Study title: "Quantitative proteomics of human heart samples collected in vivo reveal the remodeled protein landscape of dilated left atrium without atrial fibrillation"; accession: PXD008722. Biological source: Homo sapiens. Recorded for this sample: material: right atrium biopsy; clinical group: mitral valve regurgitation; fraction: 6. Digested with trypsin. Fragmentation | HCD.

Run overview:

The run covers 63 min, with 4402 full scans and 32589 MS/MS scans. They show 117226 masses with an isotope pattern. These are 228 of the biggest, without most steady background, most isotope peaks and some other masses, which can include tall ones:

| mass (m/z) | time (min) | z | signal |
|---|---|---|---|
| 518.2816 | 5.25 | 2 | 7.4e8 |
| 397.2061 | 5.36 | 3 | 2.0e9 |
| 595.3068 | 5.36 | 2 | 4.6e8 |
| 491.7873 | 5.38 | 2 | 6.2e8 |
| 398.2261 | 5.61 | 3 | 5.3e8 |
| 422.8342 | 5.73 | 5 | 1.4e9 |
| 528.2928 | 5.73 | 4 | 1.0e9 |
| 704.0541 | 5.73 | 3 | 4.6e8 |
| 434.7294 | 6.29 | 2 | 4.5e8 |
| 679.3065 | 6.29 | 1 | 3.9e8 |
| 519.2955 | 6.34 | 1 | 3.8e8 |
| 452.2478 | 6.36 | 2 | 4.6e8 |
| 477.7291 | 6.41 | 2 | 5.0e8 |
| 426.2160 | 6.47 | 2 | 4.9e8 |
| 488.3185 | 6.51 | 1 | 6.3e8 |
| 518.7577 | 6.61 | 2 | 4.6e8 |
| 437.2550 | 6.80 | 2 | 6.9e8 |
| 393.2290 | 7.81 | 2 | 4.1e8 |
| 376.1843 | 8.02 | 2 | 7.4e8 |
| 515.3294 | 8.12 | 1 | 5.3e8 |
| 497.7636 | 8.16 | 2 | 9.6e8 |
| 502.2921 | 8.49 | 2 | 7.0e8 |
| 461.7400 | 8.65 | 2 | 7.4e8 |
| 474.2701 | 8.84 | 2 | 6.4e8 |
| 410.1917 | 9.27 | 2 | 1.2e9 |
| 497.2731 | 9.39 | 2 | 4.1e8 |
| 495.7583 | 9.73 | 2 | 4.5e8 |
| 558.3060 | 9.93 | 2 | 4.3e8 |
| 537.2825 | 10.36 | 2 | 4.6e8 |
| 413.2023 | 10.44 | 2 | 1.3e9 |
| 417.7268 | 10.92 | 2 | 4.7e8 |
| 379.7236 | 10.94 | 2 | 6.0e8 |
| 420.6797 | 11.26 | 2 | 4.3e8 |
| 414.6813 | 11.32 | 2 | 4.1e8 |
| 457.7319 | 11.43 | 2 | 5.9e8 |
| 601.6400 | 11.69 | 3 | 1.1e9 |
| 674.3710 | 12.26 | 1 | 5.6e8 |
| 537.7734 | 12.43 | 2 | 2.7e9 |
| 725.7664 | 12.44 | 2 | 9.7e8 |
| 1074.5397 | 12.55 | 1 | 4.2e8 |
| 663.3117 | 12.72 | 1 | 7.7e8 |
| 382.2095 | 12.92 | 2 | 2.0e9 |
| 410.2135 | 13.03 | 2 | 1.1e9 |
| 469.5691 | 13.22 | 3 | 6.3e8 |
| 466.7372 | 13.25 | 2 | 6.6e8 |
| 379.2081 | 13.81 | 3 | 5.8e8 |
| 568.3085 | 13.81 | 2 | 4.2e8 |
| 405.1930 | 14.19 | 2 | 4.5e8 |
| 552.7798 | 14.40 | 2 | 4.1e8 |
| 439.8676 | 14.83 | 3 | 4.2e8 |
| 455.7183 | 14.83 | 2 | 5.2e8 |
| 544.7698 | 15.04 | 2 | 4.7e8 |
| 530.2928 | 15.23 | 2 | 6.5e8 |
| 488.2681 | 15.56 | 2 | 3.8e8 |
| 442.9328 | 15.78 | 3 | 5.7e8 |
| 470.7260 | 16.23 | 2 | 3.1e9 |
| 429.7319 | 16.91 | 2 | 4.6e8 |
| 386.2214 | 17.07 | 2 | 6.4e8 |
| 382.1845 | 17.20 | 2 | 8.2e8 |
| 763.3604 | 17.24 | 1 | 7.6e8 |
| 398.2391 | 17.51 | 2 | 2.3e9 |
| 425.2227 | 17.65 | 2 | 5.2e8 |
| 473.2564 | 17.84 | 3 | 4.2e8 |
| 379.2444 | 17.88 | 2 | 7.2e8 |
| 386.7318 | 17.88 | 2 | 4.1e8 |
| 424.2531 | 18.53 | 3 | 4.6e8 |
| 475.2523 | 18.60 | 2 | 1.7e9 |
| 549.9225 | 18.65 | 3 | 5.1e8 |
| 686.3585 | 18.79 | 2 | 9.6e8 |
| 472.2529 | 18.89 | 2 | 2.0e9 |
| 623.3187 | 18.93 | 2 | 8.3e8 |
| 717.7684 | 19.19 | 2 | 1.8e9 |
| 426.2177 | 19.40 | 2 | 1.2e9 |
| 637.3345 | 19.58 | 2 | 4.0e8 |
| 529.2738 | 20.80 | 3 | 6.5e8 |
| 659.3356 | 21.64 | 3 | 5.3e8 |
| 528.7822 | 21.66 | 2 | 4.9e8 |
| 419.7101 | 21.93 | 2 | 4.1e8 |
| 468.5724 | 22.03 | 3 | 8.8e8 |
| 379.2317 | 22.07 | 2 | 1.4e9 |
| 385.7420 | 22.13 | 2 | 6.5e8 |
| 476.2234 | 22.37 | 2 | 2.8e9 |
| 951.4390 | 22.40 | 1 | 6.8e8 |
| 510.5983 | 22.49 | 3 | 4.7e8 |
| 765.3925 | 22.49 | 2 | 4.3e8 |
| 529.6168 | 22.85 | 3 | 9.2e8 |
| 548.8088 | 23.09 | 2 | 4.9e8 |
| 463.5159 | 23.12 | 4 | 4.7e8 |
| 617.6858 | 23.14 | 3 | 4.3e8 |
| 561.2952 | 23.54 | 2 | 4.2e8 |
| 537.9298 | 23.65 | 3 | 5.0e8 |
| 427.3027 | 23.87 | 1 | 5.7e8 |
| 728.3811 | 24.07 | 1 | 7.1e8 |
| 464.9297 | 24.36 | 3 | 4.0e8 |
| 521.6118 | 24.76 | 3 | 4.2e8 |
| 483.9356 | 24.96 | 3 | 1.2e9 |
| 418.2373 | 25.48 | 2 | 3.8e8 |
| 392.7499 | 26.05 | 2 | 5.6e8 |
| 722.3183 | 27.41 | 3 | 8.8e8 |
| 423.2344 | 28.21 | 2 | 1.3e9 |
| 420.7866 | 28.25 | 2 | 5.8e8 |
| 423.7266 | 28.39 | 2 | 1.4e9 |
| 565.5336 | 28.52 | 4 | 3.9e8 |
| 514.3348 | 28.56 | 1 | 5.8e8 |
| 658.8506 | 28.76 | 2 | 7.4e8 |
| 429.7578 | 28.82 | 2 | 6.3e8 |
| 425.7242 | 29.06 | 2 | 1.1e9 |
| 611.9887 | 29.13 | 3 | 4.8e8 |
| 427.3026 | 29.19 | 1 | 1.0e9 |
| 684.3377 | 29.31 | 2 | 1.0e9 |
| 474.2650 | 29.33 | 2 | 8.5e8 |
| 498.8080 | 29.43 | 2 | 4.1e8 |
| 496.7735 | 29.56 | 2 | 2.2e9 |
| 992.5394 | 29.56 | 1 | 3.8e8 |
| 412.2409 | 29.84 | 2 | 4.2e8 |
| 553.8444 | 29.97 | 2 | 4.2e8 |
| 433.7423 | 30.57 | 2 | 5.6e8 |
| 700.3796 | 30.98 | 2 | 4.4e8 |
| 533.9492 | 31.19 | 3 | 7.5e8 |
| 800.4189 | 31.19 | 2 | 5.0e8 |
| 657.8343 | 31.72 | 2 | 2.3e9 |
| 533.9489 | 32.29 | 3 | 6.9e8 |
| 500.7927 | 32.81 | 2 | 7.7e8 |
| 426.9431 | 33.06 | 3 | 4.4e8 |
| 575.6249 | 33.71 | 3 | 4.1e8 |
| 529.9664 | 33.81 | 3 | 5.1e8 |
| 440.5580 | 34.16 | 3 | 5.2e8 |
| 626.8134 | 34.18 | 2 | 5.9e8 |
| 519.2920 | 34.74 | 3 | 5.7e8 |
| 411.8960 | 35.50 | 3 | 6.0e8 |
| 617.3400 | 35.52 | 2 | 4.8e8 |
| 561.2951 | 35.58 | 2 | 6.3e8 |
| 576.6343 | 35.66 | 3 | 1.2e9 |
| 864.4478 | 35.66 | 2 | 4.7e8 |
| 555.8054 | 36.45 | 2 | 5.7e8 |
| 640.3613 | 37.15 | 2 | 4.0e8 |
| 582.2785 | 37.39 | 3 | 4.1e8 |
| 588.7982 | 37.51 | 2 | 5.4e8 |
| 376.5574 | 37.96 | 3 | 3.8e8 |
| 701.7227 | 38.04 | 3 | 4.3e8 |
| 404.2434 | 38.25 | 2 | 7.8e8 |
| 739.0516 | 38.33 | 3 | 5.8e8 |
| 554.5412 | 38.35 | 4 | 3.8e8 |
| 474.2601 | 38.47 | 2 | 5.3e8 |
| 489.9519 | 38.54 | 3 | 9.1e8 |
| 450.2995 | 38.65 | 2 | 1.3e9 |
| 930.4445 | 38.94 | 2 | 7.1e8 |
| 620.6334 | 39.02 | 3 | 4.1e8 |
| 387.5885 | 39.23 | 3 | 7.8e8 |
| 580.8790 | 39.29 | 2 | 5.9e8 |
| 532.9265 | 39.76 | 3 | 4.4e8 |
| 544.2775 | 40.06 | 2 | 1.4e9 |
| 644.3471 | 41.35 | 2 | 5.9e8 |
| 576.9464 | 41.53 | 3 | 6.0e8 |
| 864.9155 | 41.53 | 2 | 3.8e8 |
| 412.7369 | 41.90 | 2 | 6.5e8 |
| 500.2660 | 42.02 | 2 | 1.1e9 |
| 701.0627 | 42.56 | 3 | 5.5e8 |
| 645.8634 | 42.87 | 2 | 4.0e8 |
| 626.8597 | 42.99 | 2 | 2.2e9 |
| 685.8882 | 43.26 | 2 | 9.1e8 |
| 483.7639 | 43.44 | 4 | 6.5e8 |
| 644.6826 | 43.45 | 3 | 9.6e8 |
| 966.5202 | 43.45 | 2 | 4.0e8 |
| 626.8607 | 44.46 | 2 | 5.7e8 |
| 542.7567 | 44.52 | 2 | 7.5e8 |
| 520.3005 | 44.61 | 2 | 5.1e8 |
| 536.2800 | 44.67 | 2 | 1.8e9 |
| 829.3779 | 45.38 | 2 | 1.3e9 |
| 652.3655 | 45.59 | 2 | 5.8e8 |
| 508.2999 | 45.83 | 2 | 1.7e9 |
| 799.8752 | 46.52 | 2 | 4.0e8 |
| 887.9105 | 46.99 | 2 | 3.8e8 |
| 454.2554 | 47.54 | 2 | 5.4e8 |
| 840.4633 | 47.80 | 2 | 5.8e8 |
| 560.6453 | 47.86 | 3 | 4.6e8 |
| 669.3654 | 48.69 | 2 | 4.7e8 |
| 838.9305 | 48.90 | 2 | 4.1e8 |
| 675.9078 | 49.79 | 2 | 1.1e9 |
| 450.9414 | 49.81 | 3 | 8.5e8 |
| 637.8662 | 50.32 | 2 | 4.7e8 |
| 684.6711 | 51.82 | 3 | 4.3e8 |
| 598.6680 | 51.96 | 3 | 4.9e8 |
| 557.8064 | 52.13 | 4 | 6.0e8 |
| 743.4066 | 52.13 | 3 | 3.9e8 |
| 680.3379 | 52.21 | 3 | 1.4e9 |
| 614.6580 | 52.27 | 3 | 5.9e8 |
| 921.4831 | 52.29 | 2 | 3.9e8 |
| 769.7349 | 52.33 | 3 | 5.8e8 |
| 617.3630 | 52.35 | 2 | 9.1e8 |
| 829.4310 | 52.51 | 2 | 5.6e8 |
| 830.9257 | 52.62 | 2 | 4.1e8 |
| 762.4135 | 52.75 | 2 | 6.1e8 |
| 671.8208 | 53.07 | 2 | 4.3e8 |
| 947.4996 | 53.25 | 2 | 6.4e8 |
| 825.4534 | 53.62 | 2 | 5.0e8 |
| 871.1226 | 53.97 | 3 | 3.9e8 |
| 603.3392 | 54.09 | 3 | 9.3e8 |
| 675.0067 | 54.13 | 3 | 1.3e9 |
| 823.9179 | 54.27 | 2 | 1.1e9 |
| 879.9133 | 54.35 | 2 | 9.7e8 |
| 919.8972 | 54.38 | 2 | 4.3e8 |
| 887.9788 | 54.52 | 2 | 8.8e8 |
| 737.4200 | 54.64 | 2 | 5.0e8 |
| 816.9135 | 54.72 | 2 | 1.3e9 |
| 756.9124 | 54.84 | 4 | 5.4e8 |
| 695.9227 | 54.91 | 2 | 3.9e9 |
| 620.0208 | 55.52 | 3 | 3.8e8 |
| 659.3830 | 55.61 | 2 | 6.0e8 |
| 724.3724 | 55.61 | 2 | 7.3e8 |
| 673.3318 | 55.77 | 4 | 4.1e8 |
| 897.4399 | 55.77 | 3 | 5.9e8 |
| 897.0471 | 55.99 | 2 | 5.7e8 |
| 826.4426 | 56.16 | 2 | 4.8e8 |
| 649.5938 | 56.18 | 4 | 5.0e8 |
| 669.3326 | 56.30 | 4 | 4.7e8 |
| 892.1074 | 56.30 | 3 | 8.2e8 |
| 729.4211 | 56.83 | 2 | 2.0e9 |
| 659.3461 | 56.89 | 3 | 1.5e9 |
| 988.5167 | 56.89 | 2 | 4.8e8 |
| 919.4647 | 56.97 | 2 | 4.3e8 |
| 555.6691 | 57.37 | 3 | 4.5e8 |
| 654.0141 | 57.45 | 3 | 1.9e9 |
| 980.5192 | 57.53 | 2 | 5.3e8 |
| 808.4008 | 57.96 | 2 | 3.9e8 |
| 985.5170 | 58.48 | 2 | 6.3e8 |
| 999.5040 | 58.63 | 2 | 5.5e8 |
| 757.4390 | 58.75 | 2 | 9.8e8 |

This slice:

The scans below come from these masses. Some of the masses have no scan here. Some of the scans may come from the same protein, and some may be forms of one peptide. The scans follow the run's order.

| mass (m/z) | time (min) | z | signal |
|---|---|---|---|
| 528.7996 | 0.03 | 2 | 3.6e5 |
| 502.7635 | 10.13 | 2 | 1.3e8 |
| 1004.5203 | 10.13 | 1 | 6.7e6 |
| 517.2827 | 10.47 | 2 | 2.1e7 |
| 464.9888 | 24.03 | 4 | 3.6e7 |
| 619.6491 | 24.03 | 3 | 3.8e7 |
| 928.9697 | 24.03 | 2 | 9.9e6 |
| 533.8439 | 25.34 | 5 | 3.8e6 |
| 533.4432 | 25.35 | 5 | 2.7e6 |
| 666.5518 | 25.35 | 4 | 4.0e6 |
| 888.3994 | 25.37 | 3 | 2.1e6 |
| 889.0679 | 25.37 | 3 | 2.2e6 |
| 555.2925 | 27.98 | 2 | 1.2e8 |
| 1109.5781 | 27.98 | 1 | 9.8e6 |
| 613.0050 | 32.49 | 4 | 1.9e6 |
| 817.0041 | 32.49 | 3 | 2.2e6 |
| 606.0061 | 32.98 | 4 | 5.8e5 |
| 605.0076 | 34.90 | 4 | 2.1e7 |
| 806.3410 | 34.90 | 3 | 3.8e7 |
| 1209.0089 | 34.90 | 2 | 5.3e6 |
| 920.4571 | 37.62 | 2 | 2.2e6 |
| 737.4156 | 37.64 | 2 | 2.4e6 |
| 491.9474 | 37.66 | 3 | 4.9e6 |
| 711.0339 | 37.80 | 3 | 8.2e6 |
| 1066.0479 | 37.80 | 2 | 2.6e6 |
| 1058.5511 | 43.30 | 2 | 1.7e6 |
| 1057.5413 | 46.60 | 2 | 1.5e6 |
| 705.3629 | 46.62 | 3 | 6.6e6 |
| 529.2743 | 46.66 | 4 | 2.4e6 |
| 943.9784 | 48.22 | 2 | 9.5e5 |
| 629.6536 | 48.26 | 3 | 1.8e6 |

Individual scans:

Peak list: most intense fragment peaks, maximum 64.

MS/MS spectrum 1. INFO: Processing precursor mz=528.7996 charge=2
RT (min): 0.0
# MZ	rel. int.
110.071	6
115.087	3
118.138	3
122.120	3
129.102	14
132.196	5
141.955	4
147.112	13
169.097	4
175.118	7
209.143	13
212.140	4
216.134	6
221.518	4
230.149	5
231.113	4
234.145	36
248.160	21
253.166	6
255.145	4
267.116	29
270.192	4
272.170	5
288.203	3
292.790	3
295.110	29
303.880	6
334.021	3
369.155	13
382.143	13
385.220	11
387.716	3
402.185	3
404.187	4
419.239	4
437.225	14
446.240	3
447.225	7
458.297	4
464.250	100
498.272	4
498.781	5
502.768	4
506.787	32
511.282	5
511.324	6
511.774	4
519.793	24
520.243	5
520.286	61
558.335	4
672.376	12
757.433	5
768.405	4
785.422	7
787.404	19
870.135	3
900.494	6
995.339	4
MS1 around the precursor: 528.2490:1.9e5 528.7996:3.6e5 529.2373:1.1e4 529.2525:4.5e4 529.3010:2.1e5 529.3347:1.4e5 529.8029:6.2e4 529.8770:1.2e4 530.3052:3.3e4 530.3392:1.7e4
Putative IDs:
#1 LRDNKGTPR (confidence 0.98)
Fragment ions: 520.29 parent-NH3²⁺ | 519.79 parent-H2O²⁺ | 787.40 y7 | 672.38 y6 | 385.22 b3 | 785.42 b7 | 175.12 y1 | 253.17 b2-NH3 | 272.17 y2 | 757.43 a7 | 270.19 b2 | 255.15 y2-NH3 | 558.34 y5 | 768.41 b7-NH3

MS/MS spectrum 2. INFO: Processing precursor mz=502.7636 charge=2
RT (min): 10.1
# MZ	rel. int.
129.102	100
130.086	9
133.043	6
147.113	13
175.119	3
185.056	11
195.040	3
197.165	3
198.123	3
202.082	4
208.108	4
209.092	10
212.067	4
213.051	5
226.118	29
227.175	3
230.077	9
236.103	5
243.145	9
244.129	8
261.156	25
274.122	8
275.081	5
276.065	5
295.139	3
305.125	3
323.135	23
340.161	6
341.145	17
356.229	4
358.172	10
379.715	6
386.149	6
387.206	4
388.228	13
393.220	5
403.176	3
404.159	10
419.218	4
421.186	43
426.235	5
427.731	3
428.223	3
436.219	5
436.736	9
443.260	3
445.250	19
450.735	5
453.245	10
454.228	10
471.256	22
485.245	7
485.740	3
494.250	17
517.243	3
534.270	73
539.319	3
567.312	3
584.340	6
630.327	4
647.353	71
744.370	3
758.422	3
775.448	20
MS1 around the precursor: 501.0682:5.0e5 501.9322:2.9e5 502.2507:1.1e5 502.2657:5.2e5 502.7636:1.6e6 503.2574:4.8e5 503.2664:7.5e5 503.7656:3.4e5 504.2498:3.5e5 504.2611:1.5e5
Putative IDs:
#1 DNKILC(cam)NK (confidence 0.99)
Fragment ions: 129.10 y1-H2O | 534.27 y4 | 647.35 y5 | 421.19 y3 | 261.16 y2 | 471.26 b4 | 775.45 y6 | 445.25 y7²⁺ | 341.15 b3-NH3 | 494.25 parent-NH3²⁺ | 388.23 y6²⁺ | 147.11 y1 | 454.23 b4-NH3 | 453.25 b4-H2O | 404.16 y3-NH3 | 358.17 b3 | 243.15 y2-H2O | 130.09 y1-NH3 | 230.08 b2 | 436.74 y7-NH3²⁺ | 244.13 y2-NH3 | 274.12 int LC(cam) | 340.16 b3-H2O | 584.34 b5 | 133.04 immonium C(cam) | 379.72 y6-NH3²⁺ | 213.05 b2-NH3 | 275.08 int C(cam)N | 387.21 int ILC(cam) | 630.33 y5-NH3 | 356.23 int NKI | 202.08 a2 | 212.07 b2-H2O | 744.37 b6 | 758.42 y6-NH3 | 403.18 y3-H2O | 517.24 y4-NH3 | 227.18 int IL | 567.31 b5-NH3 | 443.26 a4

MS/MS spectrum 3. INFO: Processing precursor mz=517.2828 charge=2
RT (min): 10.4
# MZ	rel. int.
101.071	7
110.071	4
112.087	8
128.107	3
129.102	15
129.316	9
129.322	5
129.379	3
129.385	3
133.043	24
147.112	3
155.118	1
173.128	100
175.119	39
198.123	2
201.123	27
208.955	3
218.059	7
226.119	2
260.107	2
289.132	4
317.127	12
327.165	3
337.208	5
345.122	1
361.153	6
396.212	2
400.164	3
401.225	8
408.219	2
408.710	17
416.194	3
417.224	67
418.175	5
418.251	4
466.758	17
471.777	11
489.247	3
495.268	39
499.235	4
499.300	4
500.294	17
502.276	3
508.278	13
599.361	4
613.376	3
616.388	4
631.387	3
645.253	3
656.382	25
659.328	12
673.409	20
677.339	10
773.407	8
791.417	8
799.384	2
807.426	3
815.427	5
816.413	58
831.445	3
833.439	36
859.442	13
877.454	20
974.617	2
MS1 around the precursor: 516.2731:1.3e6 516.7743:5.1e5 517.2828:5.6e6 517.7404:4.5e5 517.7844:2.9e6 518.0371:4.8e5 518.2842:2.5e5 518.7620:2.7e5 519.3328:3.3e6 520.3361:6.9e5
Putative IDs:
#1 TVC(cam)GVVSRR (confidence 0.99)
Fragment ions: 173.13 a2 | 417.22 y7²⁺ | 816.41 y7-NH3 | 175.12 y1 | 833.44 y7 | 201.12 b2 | 656.38 y6-NH3 | 133.04 immonium C(cam) | 673.41 y6 | 466.76 y8²⁺ | 500.29 y4-NH3 | 408.71 y7-NH3²⁺ | 859.44 b8 | 508.28 parent-H2O²⁺ | 317.13 int VC(cam)G | 112.09 immonium R-NH3 | 401.23 y3-NH3 | 218.06 int C(cam)G | 361.15 b3 | 337.21 y6²⁺ | 815.43 y7-H2O | 418.18 b4 | 499.24 b5-H2O | 599.36 y5-NH3 | 418.25 y3 | 616.39 y5 | 831.45 a8 | 400.16 b4-H2O | 416.19 int VC(cam)GV | 408.22 y7-H2O²⁺ | 260.11 int VC(cam)

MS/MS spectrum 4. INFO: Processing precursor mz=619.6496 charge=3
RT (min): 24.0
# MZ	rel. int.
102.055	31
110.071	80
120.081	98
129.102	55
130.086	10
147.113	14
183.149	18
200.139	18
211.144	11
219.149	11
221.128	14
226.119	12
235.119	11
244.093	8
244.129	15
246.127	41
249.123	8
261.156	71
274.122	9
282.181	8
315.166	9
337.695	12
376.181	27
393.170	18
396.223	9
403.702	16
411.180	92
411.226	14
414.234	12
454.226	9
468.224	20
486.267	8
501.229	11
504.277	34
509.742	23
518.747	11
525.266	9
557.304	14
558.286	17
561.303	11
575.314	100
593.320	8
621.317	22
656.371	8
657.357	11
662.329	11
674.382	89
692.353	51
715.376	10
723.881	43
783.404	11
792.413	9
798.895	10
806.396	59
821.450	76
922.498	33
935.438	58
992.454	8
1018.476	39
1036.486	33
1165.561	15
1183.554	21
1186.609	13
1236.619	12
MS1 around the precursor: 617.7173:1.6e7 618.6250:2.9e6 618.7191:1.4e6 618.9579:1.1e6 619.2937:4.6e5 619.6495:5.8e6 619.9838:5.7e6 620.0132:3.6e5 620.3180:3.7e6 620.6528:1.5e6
Putative IDs:
#1 C(cam)LHPLANETFVAKDNK (confidence 0.99)
Fragment ions: 575.31 y5 | 120.08 immonium F | 411.18 b3 | 674.38 y6 | 110.07 immonium H | 821.45 y7 | 261.16 y2 | 806.40 b7 | 935.44 b8 | 129.10 y1-H2O | 692.35 b6 | 723.88 y13²⁺ | 246.13 a2 | 1018.48 b9-H2O | 504.28 y4 | 1036.49 b9 | 922.50 y8 | 102.06 immonium E | 376.18 y3 | 509.74 b9-H2O²⁺ | 621.32 b5 | 1183.55 b10 | 468.22 b8²⁺ | 200.14 int AK | 393.17 b3-H2O | 183.15 int PL-CO | 558.29 y5-NH3 | 403.70 b7²⁺ | 244.13 y2-NH3 | 147.11 y1 | 221.13 int TF-CO | 557.30 y5-H2O | 411.23 y7²⁺ | 1236.62 y11 | 337.70 y6²⁺ | 414.23 int VAKD | 518.75 b9²⁺ | 211.14 int PL | 783.40 y14-H2O²⁺ | 235.12 int HP | 657.36 y6-NH3 | 798.90 b14²⁺ | 715.38 y13-NH3²⁺ | 130.09 y1-NH3 | 315.17 int AKD | 274.12 b2 | 525.27 int PLANE | 792.41 y14²⁺ | 396.22 int PLAN | 244.09 int NE | 486.27 y4-H2O | 656.37 y6-H2O | 282.18 int PLA | 249.12 int TF | 593.32 a5

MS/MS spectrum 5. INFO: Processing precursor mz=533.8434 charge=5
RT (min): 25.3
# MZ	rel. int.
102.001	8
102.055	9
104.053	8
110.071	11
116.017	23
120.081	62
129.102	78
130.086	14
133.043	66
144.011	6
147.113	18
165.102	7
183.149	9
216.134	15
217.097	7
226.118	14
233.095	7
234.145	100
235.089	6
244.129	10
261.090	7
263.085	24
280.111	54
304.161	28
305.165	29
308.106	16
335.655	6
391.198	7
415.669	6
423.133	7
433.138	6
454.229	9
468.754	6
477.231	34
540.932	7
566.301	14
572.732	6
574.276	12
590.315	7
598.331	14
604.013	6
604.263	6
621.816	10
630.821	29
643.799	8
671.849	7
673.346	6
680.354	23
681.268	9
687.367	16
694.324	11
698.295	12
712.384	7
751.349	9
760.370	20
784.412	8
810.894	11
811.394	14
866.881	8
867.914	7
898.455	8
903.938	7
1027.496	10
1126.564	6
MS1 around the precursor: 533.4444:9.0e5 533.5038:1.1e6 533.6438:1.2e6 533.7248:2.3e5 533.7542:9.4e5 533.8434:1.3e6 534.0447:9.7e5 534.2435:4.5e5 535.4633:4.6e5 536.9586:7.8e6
Putative IDs:
#1 C(cam)FDKFC(cam)ANTC(cam)VEC(cam)RKPIGADSK isolated at M+2 (confidence 0.99)
Fragment ions: 234.15 y2 | 129.10 y1-H2O | 133.04 a1 | 120.08 immonium F | 280.11 a2 | 477.23 y5 | 630.82 y11²⁺ | 680.35 y12²⁺ | 760.37 y13²⁺ | 147.11 y1 | 308.11 b2 | 687.37 y7 | 216.13 y2-H2O | 811.39 y14²⁺ M+1 | 566.30 y10²⁺ | 130.09 y1-NH3 | 698.30 b5 | 574.28 int EC(cam)RK | 810.89 y14²⁺ | 244.13 int DK | 621.82 y11-H2O²⁺ | 681.27 b5-NH3 | 454.23 int PIGAD | 102.06 immonium E | 590.32 y6 | 867.91 y15²⁺ | 391.20 int FDK | 423.13 b3 | 540.93 y14³⁺ | 572.73 b9²⁺

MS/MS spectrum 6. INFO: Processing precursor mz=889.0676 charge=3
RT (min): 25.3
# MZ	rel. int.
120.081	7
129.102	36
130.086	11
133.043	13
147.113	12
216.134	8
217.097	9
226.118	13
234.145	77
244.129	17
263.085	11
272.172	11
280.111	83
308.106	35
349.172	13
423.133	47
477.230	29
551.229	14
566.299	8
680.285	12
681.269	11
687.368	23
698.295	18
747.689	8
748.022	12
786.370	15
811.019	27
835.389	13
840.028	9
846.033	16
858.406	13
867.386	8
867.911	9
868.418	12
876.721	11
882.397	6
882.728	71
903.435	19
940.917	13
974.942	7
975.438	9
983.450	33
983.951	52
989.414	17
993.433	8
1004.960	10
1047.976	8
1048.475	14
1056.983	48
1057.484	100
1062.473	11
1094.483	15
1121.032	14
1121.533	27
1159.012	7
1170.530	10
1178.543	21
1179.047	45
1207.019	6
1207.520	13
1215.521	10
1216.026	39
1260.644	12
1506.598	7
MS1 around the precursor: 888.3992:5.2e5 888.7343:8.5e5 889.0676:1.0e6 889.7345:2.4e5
Putative IDs:
#1 C(cam)FDKFC(cam)ANTC(cam)VEC(cam)RKPIGADSK isolated at M+2 (confidence 0.99)
Fragment ions: 1057.48 y18²⁺ M+1 | 280.11 a2 | 234.15 y2 | 882.73 parent-NH3³⁺ | 983.95 y17²⁺ M+1 | 1056.98 y18²⁺ | 423.13 b3 | 1179.05 y20²⁺ M+1 | 1216.03 b20²⁺ M+1 | 129.10 y1-H2O | 308.11 b2 | 983.45 y17²⁺ | 477.23 y5 | 1121.53 y19²⁺ M+1 | 687.37 y7 | 1178.54 y20²⁺ | 903.44 y16²⁺ | 698.30 b5 | 244.13 int DK | 1048.48 y18-NH3²⁺ | 551.23 b4 | 1121.03 y19²⁺ | 349.17 y3 | 133.04 a1 | 1207.52 b20-NH3²⁺ M+1 | 1260.64 y11 | 868.42 y15²⁺ M+1 | 748.02 y19³⁺ M+1 | 680.29 b5-H2O | 147.11 y1 | 130.09 y1-NH3 | 681.27 b5-NH3 | 1215.52 b20²⁺ | 975.44 y17-NH3²⁺ M+1 | 867.91 y15²⁺ | 566.30 y10²⁺ | 216.13 y2-H2O | 1047.98 y18-H2O²⁺ | 747.69 y19³⁺ | 120.08 immonium F | 974.94 y17-NH3²⁺ | 1207.02 b20-NH3²⁺ | 882.40 parent-H2O³⁺

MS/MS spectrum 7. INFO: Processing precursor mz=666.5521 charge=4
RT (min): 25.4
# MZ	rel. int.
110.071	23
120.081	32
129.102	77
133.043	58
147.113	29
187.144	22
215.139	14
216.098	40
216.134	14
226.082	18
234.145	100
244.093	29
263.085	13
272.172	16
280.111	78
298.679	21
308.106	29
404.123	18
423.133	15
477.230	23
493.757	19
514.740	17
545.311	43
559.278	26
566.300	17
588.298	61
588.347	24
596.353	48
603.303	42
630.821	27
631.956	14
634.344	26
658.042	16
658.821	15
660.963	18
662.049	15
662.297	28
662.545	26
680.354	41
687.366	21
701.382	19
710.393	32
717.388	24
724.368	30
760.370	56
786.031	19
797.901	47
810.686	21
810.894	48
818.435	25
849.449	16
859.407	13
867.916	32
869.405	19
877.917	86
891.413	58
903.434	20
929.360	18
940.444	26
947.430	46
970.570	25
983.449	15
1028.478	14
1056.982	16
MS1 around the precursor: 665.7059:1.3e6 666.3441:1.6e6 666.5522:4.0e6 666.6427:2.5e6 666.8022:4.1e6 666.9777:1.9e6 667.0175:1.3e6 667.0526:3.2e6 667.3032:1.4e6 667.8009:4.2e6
Putative IDs:
#1 C(cam)FDKFC(cam)ANTC(cam)VEC(cam)RKPIGADSK (confidence 0.99)
Fragment ions: 234.15 y2 | 280.11 a2 | 129.10 y1-H2O | 133.04 a1 | 760.37 y13²⁺ | 810.89 y14²⁺ | 680.35 y12²⁺ | 216.10 int NT | 120.08 immonium F | 867.92 y15²⁺ | 308.11 b2 | 244.09 int GAD | 147.11 y1 | 662.30 parent-NH3⁴⁺ | 630.82 y11²⁺ | 662.55 parent-NH3⁴⁺ M+1 | 477.23 y5 | 810.69 b20³⁺ | 687.37 y7 | 903.43 y16²⁺ | 786.03 y20³⁺ | 929.36 b7 | 566.30 y10²⁺ | 1056.98 y18²⁺ | 983.45 y17²⁺ | 662.05 parent-H2O⁴⁺ | 423.13 b3 | 216.13 y2-H2O | 859.41 y15-NH3²⁺

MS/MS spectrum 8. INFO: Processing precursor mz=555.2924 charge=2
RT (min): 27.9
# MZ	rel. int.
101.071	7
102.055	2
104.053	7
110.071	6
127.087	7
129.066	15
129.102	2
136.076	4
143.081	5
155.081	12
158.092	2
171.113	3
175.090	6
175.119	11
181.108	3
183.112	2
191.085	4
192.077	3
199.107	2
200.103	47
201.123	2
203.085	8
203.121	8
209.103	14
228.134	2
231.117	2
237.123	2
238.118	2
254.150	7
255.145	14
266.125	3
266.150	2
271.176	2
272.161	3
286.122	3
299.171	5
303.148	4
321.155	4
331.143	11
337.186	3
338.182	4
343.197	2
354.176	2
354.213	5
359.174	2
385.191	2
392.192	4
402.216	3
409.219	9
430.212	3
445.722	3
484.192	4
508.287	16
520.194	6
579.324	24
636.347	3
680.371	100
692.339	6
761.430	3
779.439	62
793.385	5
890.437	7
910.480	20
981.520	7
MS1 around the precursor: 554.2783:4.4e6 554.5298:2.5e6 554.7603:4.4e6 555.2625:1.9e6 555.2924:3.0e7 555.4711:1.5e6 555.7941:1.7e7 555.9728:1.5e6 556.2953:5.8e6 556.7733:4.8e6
Putative IDs:
#1 GAAMVTAVAYR (confidence 0.99)
Fragment ions: 680.37 y6 | 779.44 y7 | 200.10 b3 | 579.32 y5 | 910.48 y8 | 508.29 y4 | 129.07 b2 | 175.12 y1 | 331.14 b4 | 409.22 y3 | 203.09 int AM | 203.12 int MV-CO | 104.05 immonium M | 981.52 y9 | 254.15 int VTA-H2O | 101.07 a2 | 175.09 int AM-CO | 143.08 int AA | 392.19 y3-NH3 | 303.15 a4 | 321.16 y2-NH3 | 136.08 immonium Y | 338.18 y2 | 761.43 y7-H2O | 430.21 b5 | 171.11 int AV | 272.16 int VTA | 402.22 a5 | 231.12 int MV | 343.20 int TAVA | 201.12 int VT | 183.11 int VT-H2O | 158.09 y1-NH3

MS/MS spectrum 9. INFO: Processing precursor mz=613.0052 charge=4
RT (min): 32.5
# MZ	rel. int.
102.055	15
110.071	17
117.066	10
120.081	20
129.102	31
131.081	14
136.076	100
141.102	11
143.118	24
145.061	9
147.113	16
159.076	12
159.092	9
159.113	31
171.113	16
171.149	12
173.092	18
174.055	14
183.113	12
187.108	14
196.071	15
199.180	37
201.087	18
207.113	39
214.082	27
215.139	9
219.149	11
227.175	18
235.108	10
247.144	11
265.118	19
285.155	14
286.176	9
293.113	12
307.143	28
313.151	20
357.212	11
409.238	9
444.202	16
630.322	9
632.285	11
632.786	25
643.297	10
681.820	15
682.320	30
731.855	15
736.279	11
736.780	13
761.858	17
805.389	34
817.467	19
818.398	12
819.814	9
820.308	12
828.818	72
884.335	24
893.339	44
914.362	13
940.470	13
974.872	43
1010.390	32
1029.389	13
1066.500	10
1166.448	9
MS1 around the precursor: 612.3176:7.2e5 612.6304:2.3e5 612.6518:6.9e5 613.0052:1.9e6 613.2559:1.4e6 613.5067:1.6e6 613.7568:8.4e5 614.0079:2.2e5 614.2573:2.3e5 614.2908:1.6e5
Putative IDs:
#1 GSSVVAYEGQSW(diox)HDYC(cam)FHC(cam)K (confidence 0.85)
Fragment ions: 136.08 immonium Y | 828.82 y12²⁺ | 893.34 y13²⁺ | 974.87 y14²⁺ | 207.11 int AY-CO | 1010.39 y15²⁺ | 129.10 y1-H2O | 159.11 int SV-CO | 307.14 y2 | 214.08 b3-H2O | 143.12 int VA-CO | 884.34 y13-H2O²⁺ | 120.08 immonium F | 313.15 b4-H2O | 265.12 int YE-CO | 110.07 immonium H | 147.11 y1 | 171.11 int VA | 444.20 y3 | 102.06 immonium E | 187.11 int SV | 914.36 y6 | 736.78 y10²⁺ M+1 | 1029.39 y7 | 820.31 y12-NH3²⁺ | 293.11 int YE | 736.28 y10²⁺ | 357.21 int SVVA | 235.11 int AY | 117.07 a2 | 145.06 b2 | 819.81 y12-H2O²⁺ | 159.09 immonium W | 286.18 int SVV | 1166.45 y8

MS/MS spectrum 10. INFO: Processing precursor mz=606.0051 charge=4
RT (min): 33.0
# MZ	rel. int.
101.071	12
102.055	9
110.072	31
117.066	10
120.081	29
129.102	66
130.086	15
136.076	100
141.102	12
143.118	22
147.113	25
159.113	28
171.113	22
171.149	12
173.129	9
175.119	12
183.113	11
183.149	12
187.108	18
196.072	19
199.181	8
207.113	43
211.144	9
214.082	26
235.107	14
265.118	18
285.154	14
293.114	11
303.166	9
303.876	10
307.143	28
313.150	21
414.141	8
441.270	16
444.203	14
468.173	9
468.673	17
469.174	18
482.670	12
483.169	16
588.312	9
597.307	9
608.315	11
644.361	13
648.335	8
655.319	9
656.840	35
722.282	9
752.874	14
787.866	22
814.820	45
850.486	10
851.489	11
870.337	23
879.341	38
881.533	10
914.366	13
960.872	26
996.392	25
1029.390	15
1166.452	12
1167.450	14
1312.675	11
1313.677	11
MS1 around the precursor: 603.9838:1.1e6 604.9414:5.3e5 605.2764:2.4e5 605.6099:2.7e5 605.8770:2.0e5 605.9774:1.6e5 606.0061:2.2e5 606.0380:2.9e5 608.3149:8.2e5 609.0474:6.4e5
Against scan 9, this peptide measures about 28.00 Da lighter. The peaks in common include that scan's y1, y2, y3, y6, y7 and y8. Shifted by that mass, divided by the ion's charge: scan 9's y10²⁺ to 722.28, y12²⁺ to 814.82, y13²⁺ to 879.34, y14²⁺ to 960.87, y15²⁺ to 996.39.
Putative IDs:
#1 GSSVVAYEGQSW(kyn)HDYC(cam)FHC(cam)K (confidence 0.85)
Fragment ions: 136.08 immonium Y | 129.10 y1-H2O | 814.82 y12²⁺ | 207.11 int AY-CO | 879.34 y13²⁺ | 110.07 immonium H | 120.08 immonium F | 159.11 int SV-CO | 307.14 y2 | 960.87 y14²⁺ | 214.08 b3-H2O | 147.11 y1 | 996.39 y15²⁺ | 870.34 y13-H2O²⁺ | 171.11 int VA | 143.12 int VA-CO | 313.15 b4-H2O | 187.11 int SV | 265.12 int YE-CO | 130.09 y1-NH3 | 1029.39 y7 | 444.20 y3 | 1167.45 y8 M+1 | 235.11 int AY | 914.37 y6 | 101.07 immonium Q | 1166.45 y8 | 293.11 int YE | 117.07 a2 | 722.28 y10²⁺ | 102.06 immonium E

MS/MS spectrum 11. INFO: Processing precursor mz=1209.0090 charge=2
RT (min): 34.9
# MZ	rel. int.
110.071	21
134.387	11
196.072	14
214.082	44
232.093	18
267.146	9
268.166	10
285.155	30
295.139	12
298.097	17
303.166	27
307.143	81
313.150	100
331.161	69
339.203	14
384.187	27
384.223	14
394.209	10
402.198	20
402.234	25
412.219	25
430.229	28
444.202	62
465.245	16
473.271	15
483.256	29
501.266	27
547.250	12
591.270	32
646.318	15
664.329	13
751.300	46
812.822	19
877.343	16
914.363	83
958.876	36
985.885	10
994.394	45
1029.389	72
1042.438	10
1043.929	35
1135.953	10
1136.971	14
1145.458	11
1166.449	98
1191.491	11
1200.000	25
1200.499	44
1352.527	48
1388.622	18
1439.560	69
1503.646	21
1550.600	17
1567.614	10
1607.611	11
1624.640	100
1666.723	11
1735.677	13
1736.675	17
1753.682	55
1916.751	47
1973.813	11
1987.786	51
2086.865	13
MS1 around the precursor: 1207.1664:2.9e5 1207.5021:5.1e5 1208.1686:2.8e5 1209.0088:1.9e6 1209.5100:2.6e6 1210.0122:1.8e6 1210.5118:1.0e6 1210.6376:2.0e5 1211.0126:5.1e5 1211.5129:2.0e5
Relative to scan 10, the neutral mass is about 3.99 Da lighter. Shared peaks include scan 10's y2, y3, y6, y7 and y8. Shifted by that mass, divided by the ion's charge: that scan's y12²⁺ to 812.82, y13²⁺ to 877.34, y14²⁺ to 958.88, y15²⁺ to 994.39.
Putative IDs:
#1 GSSVVAYEGQSWHDYC(cam)FHC(cam)K (confidence 0.99)
Fragment ions: 1624.64 y12 | 313.15 b4-H2O | 1166.45 y8 | 914.36 y6 | 307.14 y2 | 1029.39 y7 | 331.16 b4 | 1439.56 y10 | 444.20 y3 | 1753.68 y13 | 1987.79 y15 | 1352.53 y9 | 1916.75 y14 | 751.30 y5 | 994.39 y15²⁺ | 1200.50 parent-NH3²⁺ | 214.08 b3-H2O | 958.88 y14²⁺ | 1043.93 y16²⁺ | 591.27 y4 | 483.26 b6-H2O | 430.23 b5 | 303.17 a4 | 501.27 b6 | 1200.00 parent-H2O²⁺ | 412.22 b5-H2O | 402.23 a5 | 110.07 immonium H | 1503.65 b14 | 812.82 y12²⁺ | 232.09 b3 | 1388.62 b13 | 298.10 int HC(cam) | 1736.68 y13-H2O M+1 | 1550.60 y11-NH3 | 877.34 y13²⁺ | 646.32 b7-H2O | 473.27 a6 | 1136.97 y18²⁺ | 1735.68 y13-H2O | 2086.87 y16 | 664.33 b7 | 1666.72 b15 | 1607.61 y12-NH3 | 1973.81 b17 | 985.89 y15-NH3²⁺ | 1567.61 y11 | 1135.95 b19²⁺

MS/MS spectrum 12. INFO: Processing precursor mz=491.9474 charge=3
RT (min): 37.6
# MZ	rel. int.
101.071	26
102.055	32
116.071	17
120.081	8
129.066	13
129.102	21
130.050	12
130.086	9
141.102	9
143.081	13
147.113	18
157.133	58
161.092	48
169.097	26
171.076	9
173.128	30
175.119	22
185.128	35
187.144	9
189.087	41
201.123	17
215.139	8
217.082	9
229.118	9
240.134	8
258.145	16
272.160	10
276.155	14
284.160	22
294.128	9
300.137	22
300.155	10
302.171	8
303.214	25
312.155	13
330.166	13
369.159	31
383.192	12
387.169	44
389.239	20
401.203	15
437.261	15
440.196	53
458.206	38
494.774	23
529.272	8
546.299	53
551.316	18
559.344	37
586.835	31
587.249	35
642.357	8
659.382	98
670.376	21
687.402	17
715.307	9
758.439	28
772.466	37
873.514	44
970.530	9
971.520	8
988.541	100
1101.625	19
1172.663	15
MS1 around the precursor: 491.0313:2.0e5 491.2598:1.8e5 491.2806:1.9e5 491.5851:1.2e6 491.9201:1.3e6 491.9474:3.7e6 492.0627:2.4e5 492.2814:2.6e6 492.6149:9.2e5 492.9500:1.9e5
Putative IDs:
#1 TSIETNIRVALEK (confidence 0.95)
Fragment ions: 161.09 a2 | 189.09 b2 | 559.34 y5 | 102.06 immonium E | 586.84 y10²⁺ | 284.16 b3-H2O | 129.10 y1-H2O | 389.24 y3 | 147.11 y1 | 258.15 y2-H2O | 1172.66 y10 | 276.16 y2 | 171.08 b2-H2O | 130.09 y1-NH3 | 302.17 b3

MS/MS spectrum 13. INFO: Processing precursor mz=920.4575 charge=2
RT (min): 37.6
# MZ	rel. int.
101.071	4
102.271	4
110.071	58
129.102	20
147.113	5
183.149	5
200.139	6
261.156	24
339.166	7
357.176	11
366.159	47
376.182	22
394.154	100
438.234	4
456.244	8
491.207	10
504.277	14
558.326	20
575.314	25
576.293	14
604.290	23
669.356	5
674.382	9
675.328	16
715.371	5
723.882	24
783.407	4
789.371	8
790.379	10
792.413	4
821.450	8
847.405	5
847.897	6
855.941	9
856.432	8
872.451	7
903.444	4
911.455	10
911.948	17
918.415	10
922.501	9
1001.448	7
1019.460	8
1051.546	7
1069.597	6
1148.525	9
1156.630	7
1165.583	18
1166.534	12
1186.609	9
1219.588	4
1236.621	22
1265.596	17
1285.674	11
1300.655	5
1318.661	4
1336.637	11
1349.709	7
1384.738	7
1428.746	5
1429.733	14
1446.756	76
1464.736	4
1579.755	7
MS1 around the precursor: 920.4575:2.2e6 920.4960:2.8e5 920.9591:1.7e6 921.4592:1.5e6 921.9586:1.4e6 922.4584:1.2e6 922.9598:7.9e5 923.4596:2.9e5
Relative to scan 4, this peptide measures about 17.03 Da lighter. Shared peaks include scan 4's y4, y5, y6, y7, y8, y11, y13²⁺ and y14²⁺. Moved by the same mass: that scan's b3 to 394.15, b5 to 604.29, b6 to 675.33, b7 to 789.37, b8 to 918.42.
Putative IDs:
#1 C(pyrocam)LHPLANETFVAKDNK (confidence 0.75)
Fragment ions: 394.15 b3 | 1446.76 y13 | 110.07 immonium H | 366.16 a3 | 575.31 y5 | 723.88 y13²⁺ | 261.16 y2 | 604.29 b5 | 1236.62 y11 | 376.18 y3 | 129.10 y1-H2O | 1165.58 y10 | 1265.60 b11 | 911.95 parent-NH3²⁺ | 675.33 b6 | 576.29 a5 | 1429.73 y13-NH3 | 504.28 y4 | 1166.53 b10 | 1336.64 b12 | 790.38 b14²⁺ | 918.42 b8 | 491.21 b4 | 911.46 parent-H2O²⁺ | 674.38 y6 | 922.50 y8 | 1148.53 b10-H2O | 1019.46 b9 | 789.37 b7 | 821.45 y7 | 1579.76 b14 | 1051.55 y9 | 1349.71 y12 | 1001.45 b9-H2O | 200.14 int AK | 147.11 y1 | 715.37 y13-NH3²⁺ | 847.41 b15²⁺ | 1428.75 y13-H2O | 792.41 y14²⁺ | 1464.74 b13 | 783.41 y14-H2O²⁺ | 1219.59 y11-NH3

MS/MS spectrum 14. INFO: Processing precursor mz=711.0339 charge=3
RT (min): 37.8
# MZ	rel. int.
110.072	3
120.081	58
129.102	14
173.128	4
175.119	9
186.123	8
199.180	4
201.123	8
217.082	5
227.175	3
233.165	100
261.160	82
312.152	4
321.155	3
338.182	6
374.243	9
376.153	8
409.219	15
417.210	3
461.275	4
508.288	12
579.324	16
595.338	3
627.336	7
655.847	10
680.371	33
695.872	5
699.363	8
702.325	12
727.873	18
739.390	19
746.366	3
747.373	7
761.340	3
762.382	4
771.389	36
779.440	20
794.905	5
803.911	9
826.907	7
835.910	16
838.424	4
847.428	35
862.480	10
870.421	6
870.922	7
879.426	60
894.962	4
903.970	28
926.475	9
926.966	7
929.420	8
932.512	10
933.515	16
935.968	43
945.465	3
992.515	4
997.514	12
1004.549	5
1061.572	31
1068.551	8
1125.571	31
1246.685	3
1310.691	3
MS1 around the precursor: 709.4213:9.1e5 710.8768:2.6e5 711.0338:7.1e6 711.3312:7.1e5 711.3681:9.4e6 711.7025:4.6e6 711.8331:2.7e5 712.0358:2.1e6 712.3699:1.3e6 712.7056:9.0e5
Against scan 8, the neutral mass is about 1021.51 Da heavier. The peaks in common include that scan's y1, y2, y3, y4, y5, y6 and y7.
Putative IDs:
#1 FLLSESGSGKGAAM(ox)VTAVAYR (confidence 0.99)
Fragment ions: 233.17 a2 | 261.16 b2 | 879.43 y18²⁺ | 120.08 immonium F | 935.97 y19²⁺ | 771.39 y16²⁺ | 847.43 y18-CH4SO²⁺ | 680.37 y6 | 1061.57 y11-CH4SO | 1125.57 y11 | 903.97 y19-CH4SO²⁺ | 779.44 y7 | 739.39 y16-CH4SO²⁺ | 727.87 y15²⁺ | 579.32 y5 | 933.52 y9-CH4SO | 835.91 y17²⁺ | 409.22 y3 | 997.51 y9 | 508.29 y4 | 862.48 y8-CH4SO | 655.85 y13²⁺ | 175.12 y1 | 803.91 y17-CH4SO²⁺ | 374.24 b3 | 926.48 y8 | 186.12 int GK | 1068.55 y10 | 201.12 int LS | 699.36 y14²⁺ | 826.91 y17-H2O²⁺ | 870.92 y18-NH3²⁺ | 926.97 y19-H2O²⁺ | 627.34 y12²⁺ | 870.42 y18-H2O²⁺ | 338.18 y2 | 695.87 y15-CH4SO²⁺ | 217.08 int SE | 1004.55 y10-CH4SO | 199.18 int LL-CO | 992.52 y20²⁺ | 173.13 int LS-CO | 461.28 b4 | 762.38 y16-H2O²⁺ | 1246.69 y13-CH4SO | 1310.69 y13 | 595.34 y12-CH4SO²⁺ | 321.16 y2-NH3 | 227.18 int LL

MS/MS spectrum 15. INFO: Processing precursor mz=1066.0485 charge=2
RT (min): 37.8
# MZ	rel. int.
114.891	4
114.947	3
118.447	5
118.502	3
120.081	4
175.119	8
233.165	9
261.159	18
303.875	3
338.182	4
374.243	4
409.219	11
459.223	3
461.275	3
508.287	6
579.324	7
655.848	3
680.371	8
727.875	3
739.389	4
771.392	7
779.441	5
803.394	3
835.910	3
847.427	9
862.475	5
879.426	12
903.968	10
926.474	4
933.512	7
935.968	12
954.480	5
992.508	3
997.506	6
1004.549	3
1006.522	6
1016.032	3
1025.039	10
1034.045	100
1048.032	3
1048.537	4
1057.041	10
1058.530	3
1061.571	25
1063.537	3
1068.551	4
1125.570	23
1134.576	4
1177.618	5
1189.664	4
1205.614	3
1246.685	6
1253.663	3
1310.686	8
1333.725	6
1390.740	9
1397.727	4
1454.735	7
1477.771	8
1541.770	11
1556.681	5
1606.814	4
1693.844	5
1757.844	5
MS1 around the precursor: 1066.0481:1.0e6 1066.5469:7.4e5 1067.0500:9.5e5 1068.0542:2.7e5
Same neutral mass as scan 14, at another charge and at about the same time. The peaks in common include that scan's y13, y13²⁺, y15²⁺, y16²⁺, y17²⁺, y18²⁺, y19²⁺ and y20²⁺.
Putative IDs:
#1 FLLSESGSGKGAAM(ox)VTAVAYR (confidence 0.99)
Fragment ions: 1034.05 parent-CH4SO²⁺ | 1061.57 y11-CH4SO | 1125.57 y11 | 261.16 b2 | 935.97 y19²⁺ | 879.43 y18²⁺ | 1541.77 y16 | 409.22 y3 | 1057.04 parent-H2O²⁺ | 903.97 y19-CH4SO²⁺ | 233.17 a2 | 1390.74 y15-CH4SO | 847.43 y18-CH4SO²⁺ | 1477.77 y16-CH4SO | 175.12 y1 | 1310.69 y13 | 680.37 y6 | 1454.74 y15 | 771.39 y16²⁺ | 579.32 y5 | 933.51 y9-CH4SO | 1246.69 y13-CH4SO | 997.51 y9 | 1333.73 y14-CH4SO | 508.29 y4 | 1006.52 b10 | 1177.62 a13 | 779.44 y7 | 1757.84 y18 | 1693.84 y18-CH4SO | 862.48 y8-CH4SO | 1397.73 y14 | 739.39 y16-CH4SO²⁺ | 374.24 b3 | 120.08 immonium F | 338.18 y2 | 1189.66 y12-CH4SO | 1606.81 y17-CH4SO | 926.47 y8 | 1068.55 y10 | 1134.58 b12 | 1063.54 b11 | 1004.55 y10-CH4SO | 1253.66 y12 | 727.88 y15²⁺ | 835.91 y17²⁺ | 1205.61 b13 | 803.39 b8-H2O | 992.51 y20²⁺ | 461.28 b4 | 655.85 y13²⁺

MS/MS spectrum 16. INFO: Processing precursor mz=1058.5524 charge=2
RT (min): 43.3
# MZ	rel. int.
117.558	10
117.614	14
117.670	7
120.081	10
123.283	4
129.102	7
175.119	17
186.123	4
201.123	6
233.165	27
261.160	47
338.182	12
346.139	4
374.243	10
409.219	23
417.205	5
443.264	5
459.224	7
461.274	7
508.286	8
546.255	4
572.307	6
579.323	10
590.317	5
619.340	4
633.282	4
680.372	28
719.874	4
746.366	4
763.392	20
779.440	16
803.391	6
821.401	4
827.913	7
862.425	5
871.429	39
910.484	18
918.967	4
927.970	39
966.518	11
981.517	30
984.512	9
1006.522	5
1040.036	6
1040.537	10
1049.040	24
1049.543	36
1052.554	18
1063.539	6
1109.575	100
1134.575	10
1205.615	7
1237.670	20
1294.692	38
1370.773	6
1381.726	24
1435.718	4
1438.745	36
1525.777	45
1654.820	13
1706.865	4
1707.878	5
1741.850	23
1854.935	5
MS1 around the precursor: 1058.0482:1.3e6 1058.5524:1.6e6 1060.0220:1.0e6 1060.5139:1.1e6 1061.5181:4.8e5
Putative IDs:
#1 FLLSESGSGKGAAMVTAVAYR isolated at M+1 (confidence 0.99)
Fragment ions: 1109.58 y11 | 261.16 b2 | 1525.78 y16 | 927.97 y19²⁺ | 871.43 y18²⁺ | 1294.69 y13 | 1438.75 y15 | 1049.54 parent-NH3²⁺ | 981.52 y9 | 680.37 y6 | 233.17 a2 | 1049.04 parent-H2O²⁺ | 1381.73 y14 | 1741.85 y18 | 409.22 y3 | 763.39 y16²⁺ | 1237.67 y12 | 1052.55 y10 | 910.48 y8 | 175.12 y1 | 779.44 y7 | 1654.82 y17 | 338.18 y2 | 579.32 y5 | 374.24 b3 | 120.08 immonium F | 1134.58 b12 | 984.51 y20²⁺ | 508.29 y4 | 461.27 b4 | 827.91 y17²⁺ | 1205.62 b13 | 572.31 b5-H2O | 201.12 int LS | 803.39 b8-H2O | 1063.54 b11 | 590.32 b5 | 1854.94 y19 | 1707.88 b18 M+1 | 1006.52 b10 | 862.43 y18-H2O²⁺ | 443.26 b4-H2O | 918.97 y19-H2O²⁺ | 1706.87 b18 | 619.34 y12²⁺ | 1435.72 b15 | 719.87 y15²⁺ | 186.12 int GK | 821.40 b8

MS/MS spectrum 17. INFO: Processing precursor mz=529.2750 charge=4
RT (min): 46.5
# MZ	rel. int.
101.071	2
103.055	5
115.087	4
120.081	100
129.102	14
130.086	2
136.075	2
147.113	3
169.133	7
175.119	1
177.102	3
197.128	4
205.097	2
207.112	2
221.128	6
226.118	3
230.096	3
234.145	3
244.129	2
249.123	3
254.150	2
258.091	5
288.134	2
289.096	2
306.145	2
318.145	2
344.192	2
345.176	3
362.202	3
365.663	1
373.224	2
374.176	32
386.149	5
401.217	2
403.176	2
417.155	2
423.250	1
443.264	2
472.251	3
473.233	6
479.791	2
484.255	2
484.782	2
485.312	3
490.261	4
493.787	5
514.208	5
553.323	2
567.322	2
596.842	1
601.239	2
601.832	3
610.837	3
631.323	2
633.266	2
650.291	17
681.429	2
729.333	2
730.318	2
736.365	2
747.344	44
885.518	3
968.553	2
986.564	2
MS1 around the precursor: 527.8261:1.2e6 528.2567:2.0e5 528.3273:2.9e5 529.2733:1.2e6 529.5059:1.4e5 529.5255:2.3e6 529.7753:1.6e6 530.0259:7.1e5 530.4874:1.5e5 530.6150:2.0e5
Putative IDs:
#1 DKKLPVGFTFSFPC(cam)QQSK (confidence 0.99)
Fragment ions: 120.08 immonium F | 747.34 y6 | 374.18 y6²⁺ | 650.29 y5 | 129.10 y1-H2O | 169.13 int PV-CO | 221.13 int FT-CO | 473.23 y4-NH3 | 258.09 int PC(cam) | 386.15 int PC(cam)Q | 493.79 b9²⁺ | 514.21 int PC(cam)QQ | 490.26 y4 | 197.13 int PV | 472.25 y4-H2O | 485.31 b4 | 601.83 b11-H2O²⁺ | 249.12 int FT | 885.52 b8 | 610.84 b11²⁺ | 234.15 y2 | 362.20 y3 | 230.10 int PC(cam)-CO | 147.11 y1 | 177.10 int GF-CO | 226.12 b2-H2O | 345.18 y3-NH3 | 289.10 int C(cam)Q | 730.32 y6-NH3 | 130.09 y1-NH3 | 254.15 int PVG | 417.16 int C(cam)QQ | 567.32 b10²⁺ | 205.10 int GF | 401.22 int PVGF | 306.15 int GFT | 344.19 y3-H2O | 986.56 b9 | 244.13 b2 | 601.24 int PC(cam)QQS | 288.13 int GFT-H2O | 484.78 b9-H2O²⁺ | 681.43 b6 | 729.33 y6-H2O | 968.55 b9-H2O | 633.27 y5-NH3 | 443.26 b8²⁺ | 101.07 immonium Q | 365.66 y6-NH3²⁺

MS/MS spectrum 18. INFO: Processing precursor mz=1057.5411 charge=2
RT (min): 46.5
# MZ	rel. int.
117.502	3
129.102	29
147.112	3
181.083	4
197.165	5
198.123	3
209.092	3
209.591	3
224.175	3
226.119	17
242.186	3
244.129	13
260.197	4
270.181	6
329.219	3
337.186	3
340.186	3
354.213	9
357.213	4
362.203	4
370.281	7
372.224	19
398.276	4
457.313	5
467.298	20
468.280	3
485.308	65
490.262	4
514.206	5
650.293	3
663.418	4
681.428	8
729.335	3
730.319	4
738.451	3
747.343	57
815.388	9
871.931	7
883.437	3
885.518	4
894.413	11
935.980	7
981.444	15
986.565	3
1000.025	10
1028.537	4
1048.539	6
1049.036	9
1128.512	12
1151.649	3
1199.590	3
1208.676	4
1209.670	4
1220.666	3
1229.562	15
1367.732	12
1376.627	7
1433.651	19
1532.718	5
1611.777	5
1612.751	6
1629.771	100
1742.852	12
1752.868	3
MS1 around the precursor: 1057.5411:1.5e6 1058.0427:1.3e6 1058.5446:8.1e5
The same neutral mass as scan 17, in a different charge state and at about the same time. Recurring here: that scan's b6, b8, b9, y1, y3, y4, y5 and y6.
Putative IDs:
#1 DKKLPVGFTFSFPC(cam)QQSK (confidence 0.99)
Fragment ions: 1629.77 y14 | 485.31 b4 | 747.34 y6 | 129.10 y1-H2O | 467.30 b4-H2O | 1433.65 y12 | 372.22 b3 | 226.12 b2-H2O | 981.44 y8 | 1229.56 y10 | 244.13 b2 | 1128.51 y9 | 1742.85 y15 | 1367.73 b12 | 894.41 y7 | 1000.03 y17²⁺ | 354.21 b3-H2O | 1049.04 parent-NH3²⁺ | 815.39 y14²⁺ | 681.43 b6 | 871.93 y15²⁺ | 1376.63 y11 | 935.98 y16²⁺ | 370.28 int KKL | 1612.75 y14-NH3 | 1048.54 parent-H2O²⁺ | 514.21 int PC(cam)QQ | 1532.72 y13 | 457.31 a4 | 663.42 b6-H2O | 490.26 y4 | 885.52 b8 | 730.32 y6-NH3 | 362.20 y3 | 650.29 y5 | 242.19 int KL | 1752.87 b15 | 468.28 b4-NH3 | 147.11 y1 | 986.57 b9 | 729.34 y6-H2O | 738.45 b7 | 1220.67 b11

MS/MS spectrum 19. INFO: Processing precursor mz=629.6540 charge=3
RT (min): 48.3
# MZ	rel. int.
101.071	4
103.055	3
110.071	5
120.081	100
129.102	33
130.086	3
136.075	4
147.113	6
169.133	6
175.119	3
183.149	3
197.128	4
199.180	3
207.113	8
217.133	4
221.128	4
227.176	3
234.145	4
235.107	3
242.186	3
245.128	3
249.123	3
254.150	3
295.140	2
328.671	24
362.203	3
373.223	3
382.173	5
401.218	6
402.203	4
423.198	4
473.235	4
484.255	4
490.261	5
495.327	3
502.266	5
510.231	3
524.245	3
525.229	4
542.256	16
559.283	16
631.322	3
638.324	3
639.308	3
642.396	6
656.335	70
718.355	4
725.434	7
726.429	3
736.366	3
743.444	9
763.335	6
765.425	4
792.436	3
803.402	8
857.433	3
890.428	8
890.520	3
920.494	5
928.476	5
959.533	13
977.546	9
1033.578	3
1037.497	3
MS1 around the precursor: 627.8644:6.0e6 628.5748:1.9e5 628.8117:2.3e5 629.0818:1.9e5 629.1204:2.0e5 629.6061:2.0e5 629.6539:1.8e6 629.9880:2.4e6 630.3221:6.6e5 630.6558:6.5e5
Against scan 18, this peptide measures about 227.13 Da lighter. Recurring here: scan 18's y1, y3 and y4.
Putative IDs:
#1 KLPVGFTFSFP(ox)C(cam)QQSK (confidence 0.90)
Fragment ions: 120.08 immonium F | 129.10 y1-H2O | 959.53 b9-H2O | 743.44 b7 | 977.55 b9 | 725.43 b7-H2O | 763.34 y6 | 147.11 y1 | 401.22 int PVGF | 642.40 b6 | 502.27 int PVGFT | 490.26 y4 | 382.17 y6²⁺ | 234.15 y2 | 101.07 immonium Q | 473.24 y4-NH3 | 362.20 y3 | 890.52 b8 | 242.19 b2 | 254.15 int PVG | 130.09 y1-NH3 | 495.33 b5

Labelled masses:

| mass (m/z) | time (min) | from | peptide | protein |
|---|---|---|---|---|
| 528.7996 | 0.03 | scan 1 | LRDNKGTPR | HK1 |
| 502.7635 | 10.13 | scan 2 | DNKILC(cam)NK | FHL1 (or a close relative) |
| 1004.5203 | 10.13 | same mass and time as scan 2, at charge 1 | DNKILC(cam)NK | FHL1 (or a close relative) |
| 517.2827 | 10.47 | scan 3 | TVC(cam)GVVSRR | HK1 |
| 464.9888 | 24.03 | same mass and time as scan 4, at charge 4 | C(cam)LHPLANETFVAKDNK | FHL1 (or a close relative) |
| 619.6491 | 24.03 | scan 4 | C(cam)LHPLANETFVAKDNK | FHL1 (or a close relative) |
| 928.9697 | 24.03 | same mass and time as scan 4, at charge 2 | C(cam)LHPLANETFVAKDNK | FHL1 (or a close relative) |
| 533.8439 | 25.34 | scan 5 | C(cam)FDKFC(cam)ANTC(cam)VEC(cam)RKPIGADSK isolated at M+2 | FHL1 (or a close relative) |
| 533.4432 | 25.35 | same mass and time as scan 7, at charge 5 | C(cam)FDKFC(cam)ANTC(cam)VEC(cam)RKPIGADSK | FHL1 (or a close relative) |
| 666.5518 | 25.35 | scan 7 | C(cam)FDKFC(cam)ANTC(cam)VEC(cam)RKPIGADSK | FHL1 (or a close relative) |
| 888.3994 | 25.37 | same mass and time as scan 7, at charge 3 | C(cam)FDKFC(cam)ANTC(cam)VEC(cam)RKPIGADSK | FHL1 (or a close relative) |
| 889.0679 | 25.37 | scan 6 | C(cam)FDKFC(cam)ANTC(cam)VEC(cam)RKPIGADSK isolated at M+2 | FHL1 (or a close relative) |
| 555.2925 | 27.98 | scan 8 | GAAMVTAVAYR | HK1 (or a close relative) |
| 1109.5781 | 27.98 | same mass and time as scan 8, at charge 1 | GAAMVTAVAYR | HK1 (or a close relative) |
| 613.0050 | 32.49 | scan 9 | GSSVVAYEGQSW(diox)HDYC(cam)FHC(cam)K | FHL1 (or a close relative) |
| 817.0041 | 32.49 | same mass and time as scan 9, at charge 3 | GSSVVAYEGQSW(diox)HDYC(cam)FHC(cam)K | FHL1 (or a close relative) |
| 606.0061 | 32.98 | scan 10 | GSSVVAYEGQSW(kyn)HDYC(cam)FHC(cam)K | FHL1 (or a close relative) |
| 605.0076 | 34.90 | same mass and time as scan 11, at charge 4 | GSSVVAYEGQSWHDYC(cam)FHC(cam)K | FHL1 (or a close relative) |
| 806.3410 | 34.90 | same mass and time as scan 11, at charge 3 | GSSVVAYEGQSWHDYC(cam)FHC(cam)K | FHL1 (or a close relative) |
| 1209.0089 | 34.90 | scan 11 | GSSVVAYEGQSWHDYC(cam)FHC(cam)K | FHL1 (or a close relative) |
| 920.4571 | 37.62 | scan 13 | C(pyrocam)LHPLANETFVAKDNK (uncertain) | FHL1 (or a close relative), if the peptide is right |
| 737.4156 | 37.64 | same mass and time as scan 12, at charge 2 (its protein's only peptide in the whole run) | TSIETNIRVALEK | POU2F1 (rests on one peptide) |
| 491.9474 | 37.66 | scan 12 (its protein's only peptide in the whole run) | TSIETNIRVALEK | POU2F1 (rests on one peptide) |
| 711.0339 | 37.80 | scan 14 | FLLSESGSGKGAAM(ox)VTAVAYR | HK1 |
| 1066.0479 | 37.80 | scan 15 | FLLSESGSGKGAAM(ox)VTAVAYR | HK1 |
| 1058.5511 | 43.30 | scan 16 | FLLSESGSGKGAAMVTAVAYR isolated at M+1 | HK1 |
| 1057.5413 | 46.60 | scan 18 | DKKLPVGFTFSFPC(cam)QQSK | HK1 |
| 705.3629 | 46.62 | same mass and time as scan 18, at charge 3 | DKKLPVGFTFSFPC(cam)QQSK | HK1 |
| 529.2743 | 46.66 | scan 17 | DKKLPVGFTFSFPC(cam)QQSK | HK1 |
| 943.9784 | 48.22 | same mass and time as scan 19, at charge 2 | KLPVGFTFSFP(ox)C(cam)QQSK | HK1 |
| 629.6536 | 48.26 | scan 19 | KLPVGFTFSFP(ox)C(cam)QQSK | HK1 |

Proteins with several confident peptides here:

- Scans 1, 3, 8, 14, 15, 16, 17, 18 and 19: 6 peptides of Hexokinase-1 (HK1, P19367). These scans cover residues 145-162, 397-405, 442-462 and 821-829 of its 917 residues. 1 of the peptides could also come from a close relative.
- Scans 2, 4, 5, 6, 7, 9, 10 and 11: 4 peptides of Isoform 1 of Four and a half LIM domains protein 1 (FHL1, Q13642-1). These scans cover residues 31-52, 71-91 and 234-253 of its 280 residues. Each could also come from a close relative. Scan 13 may belong here too.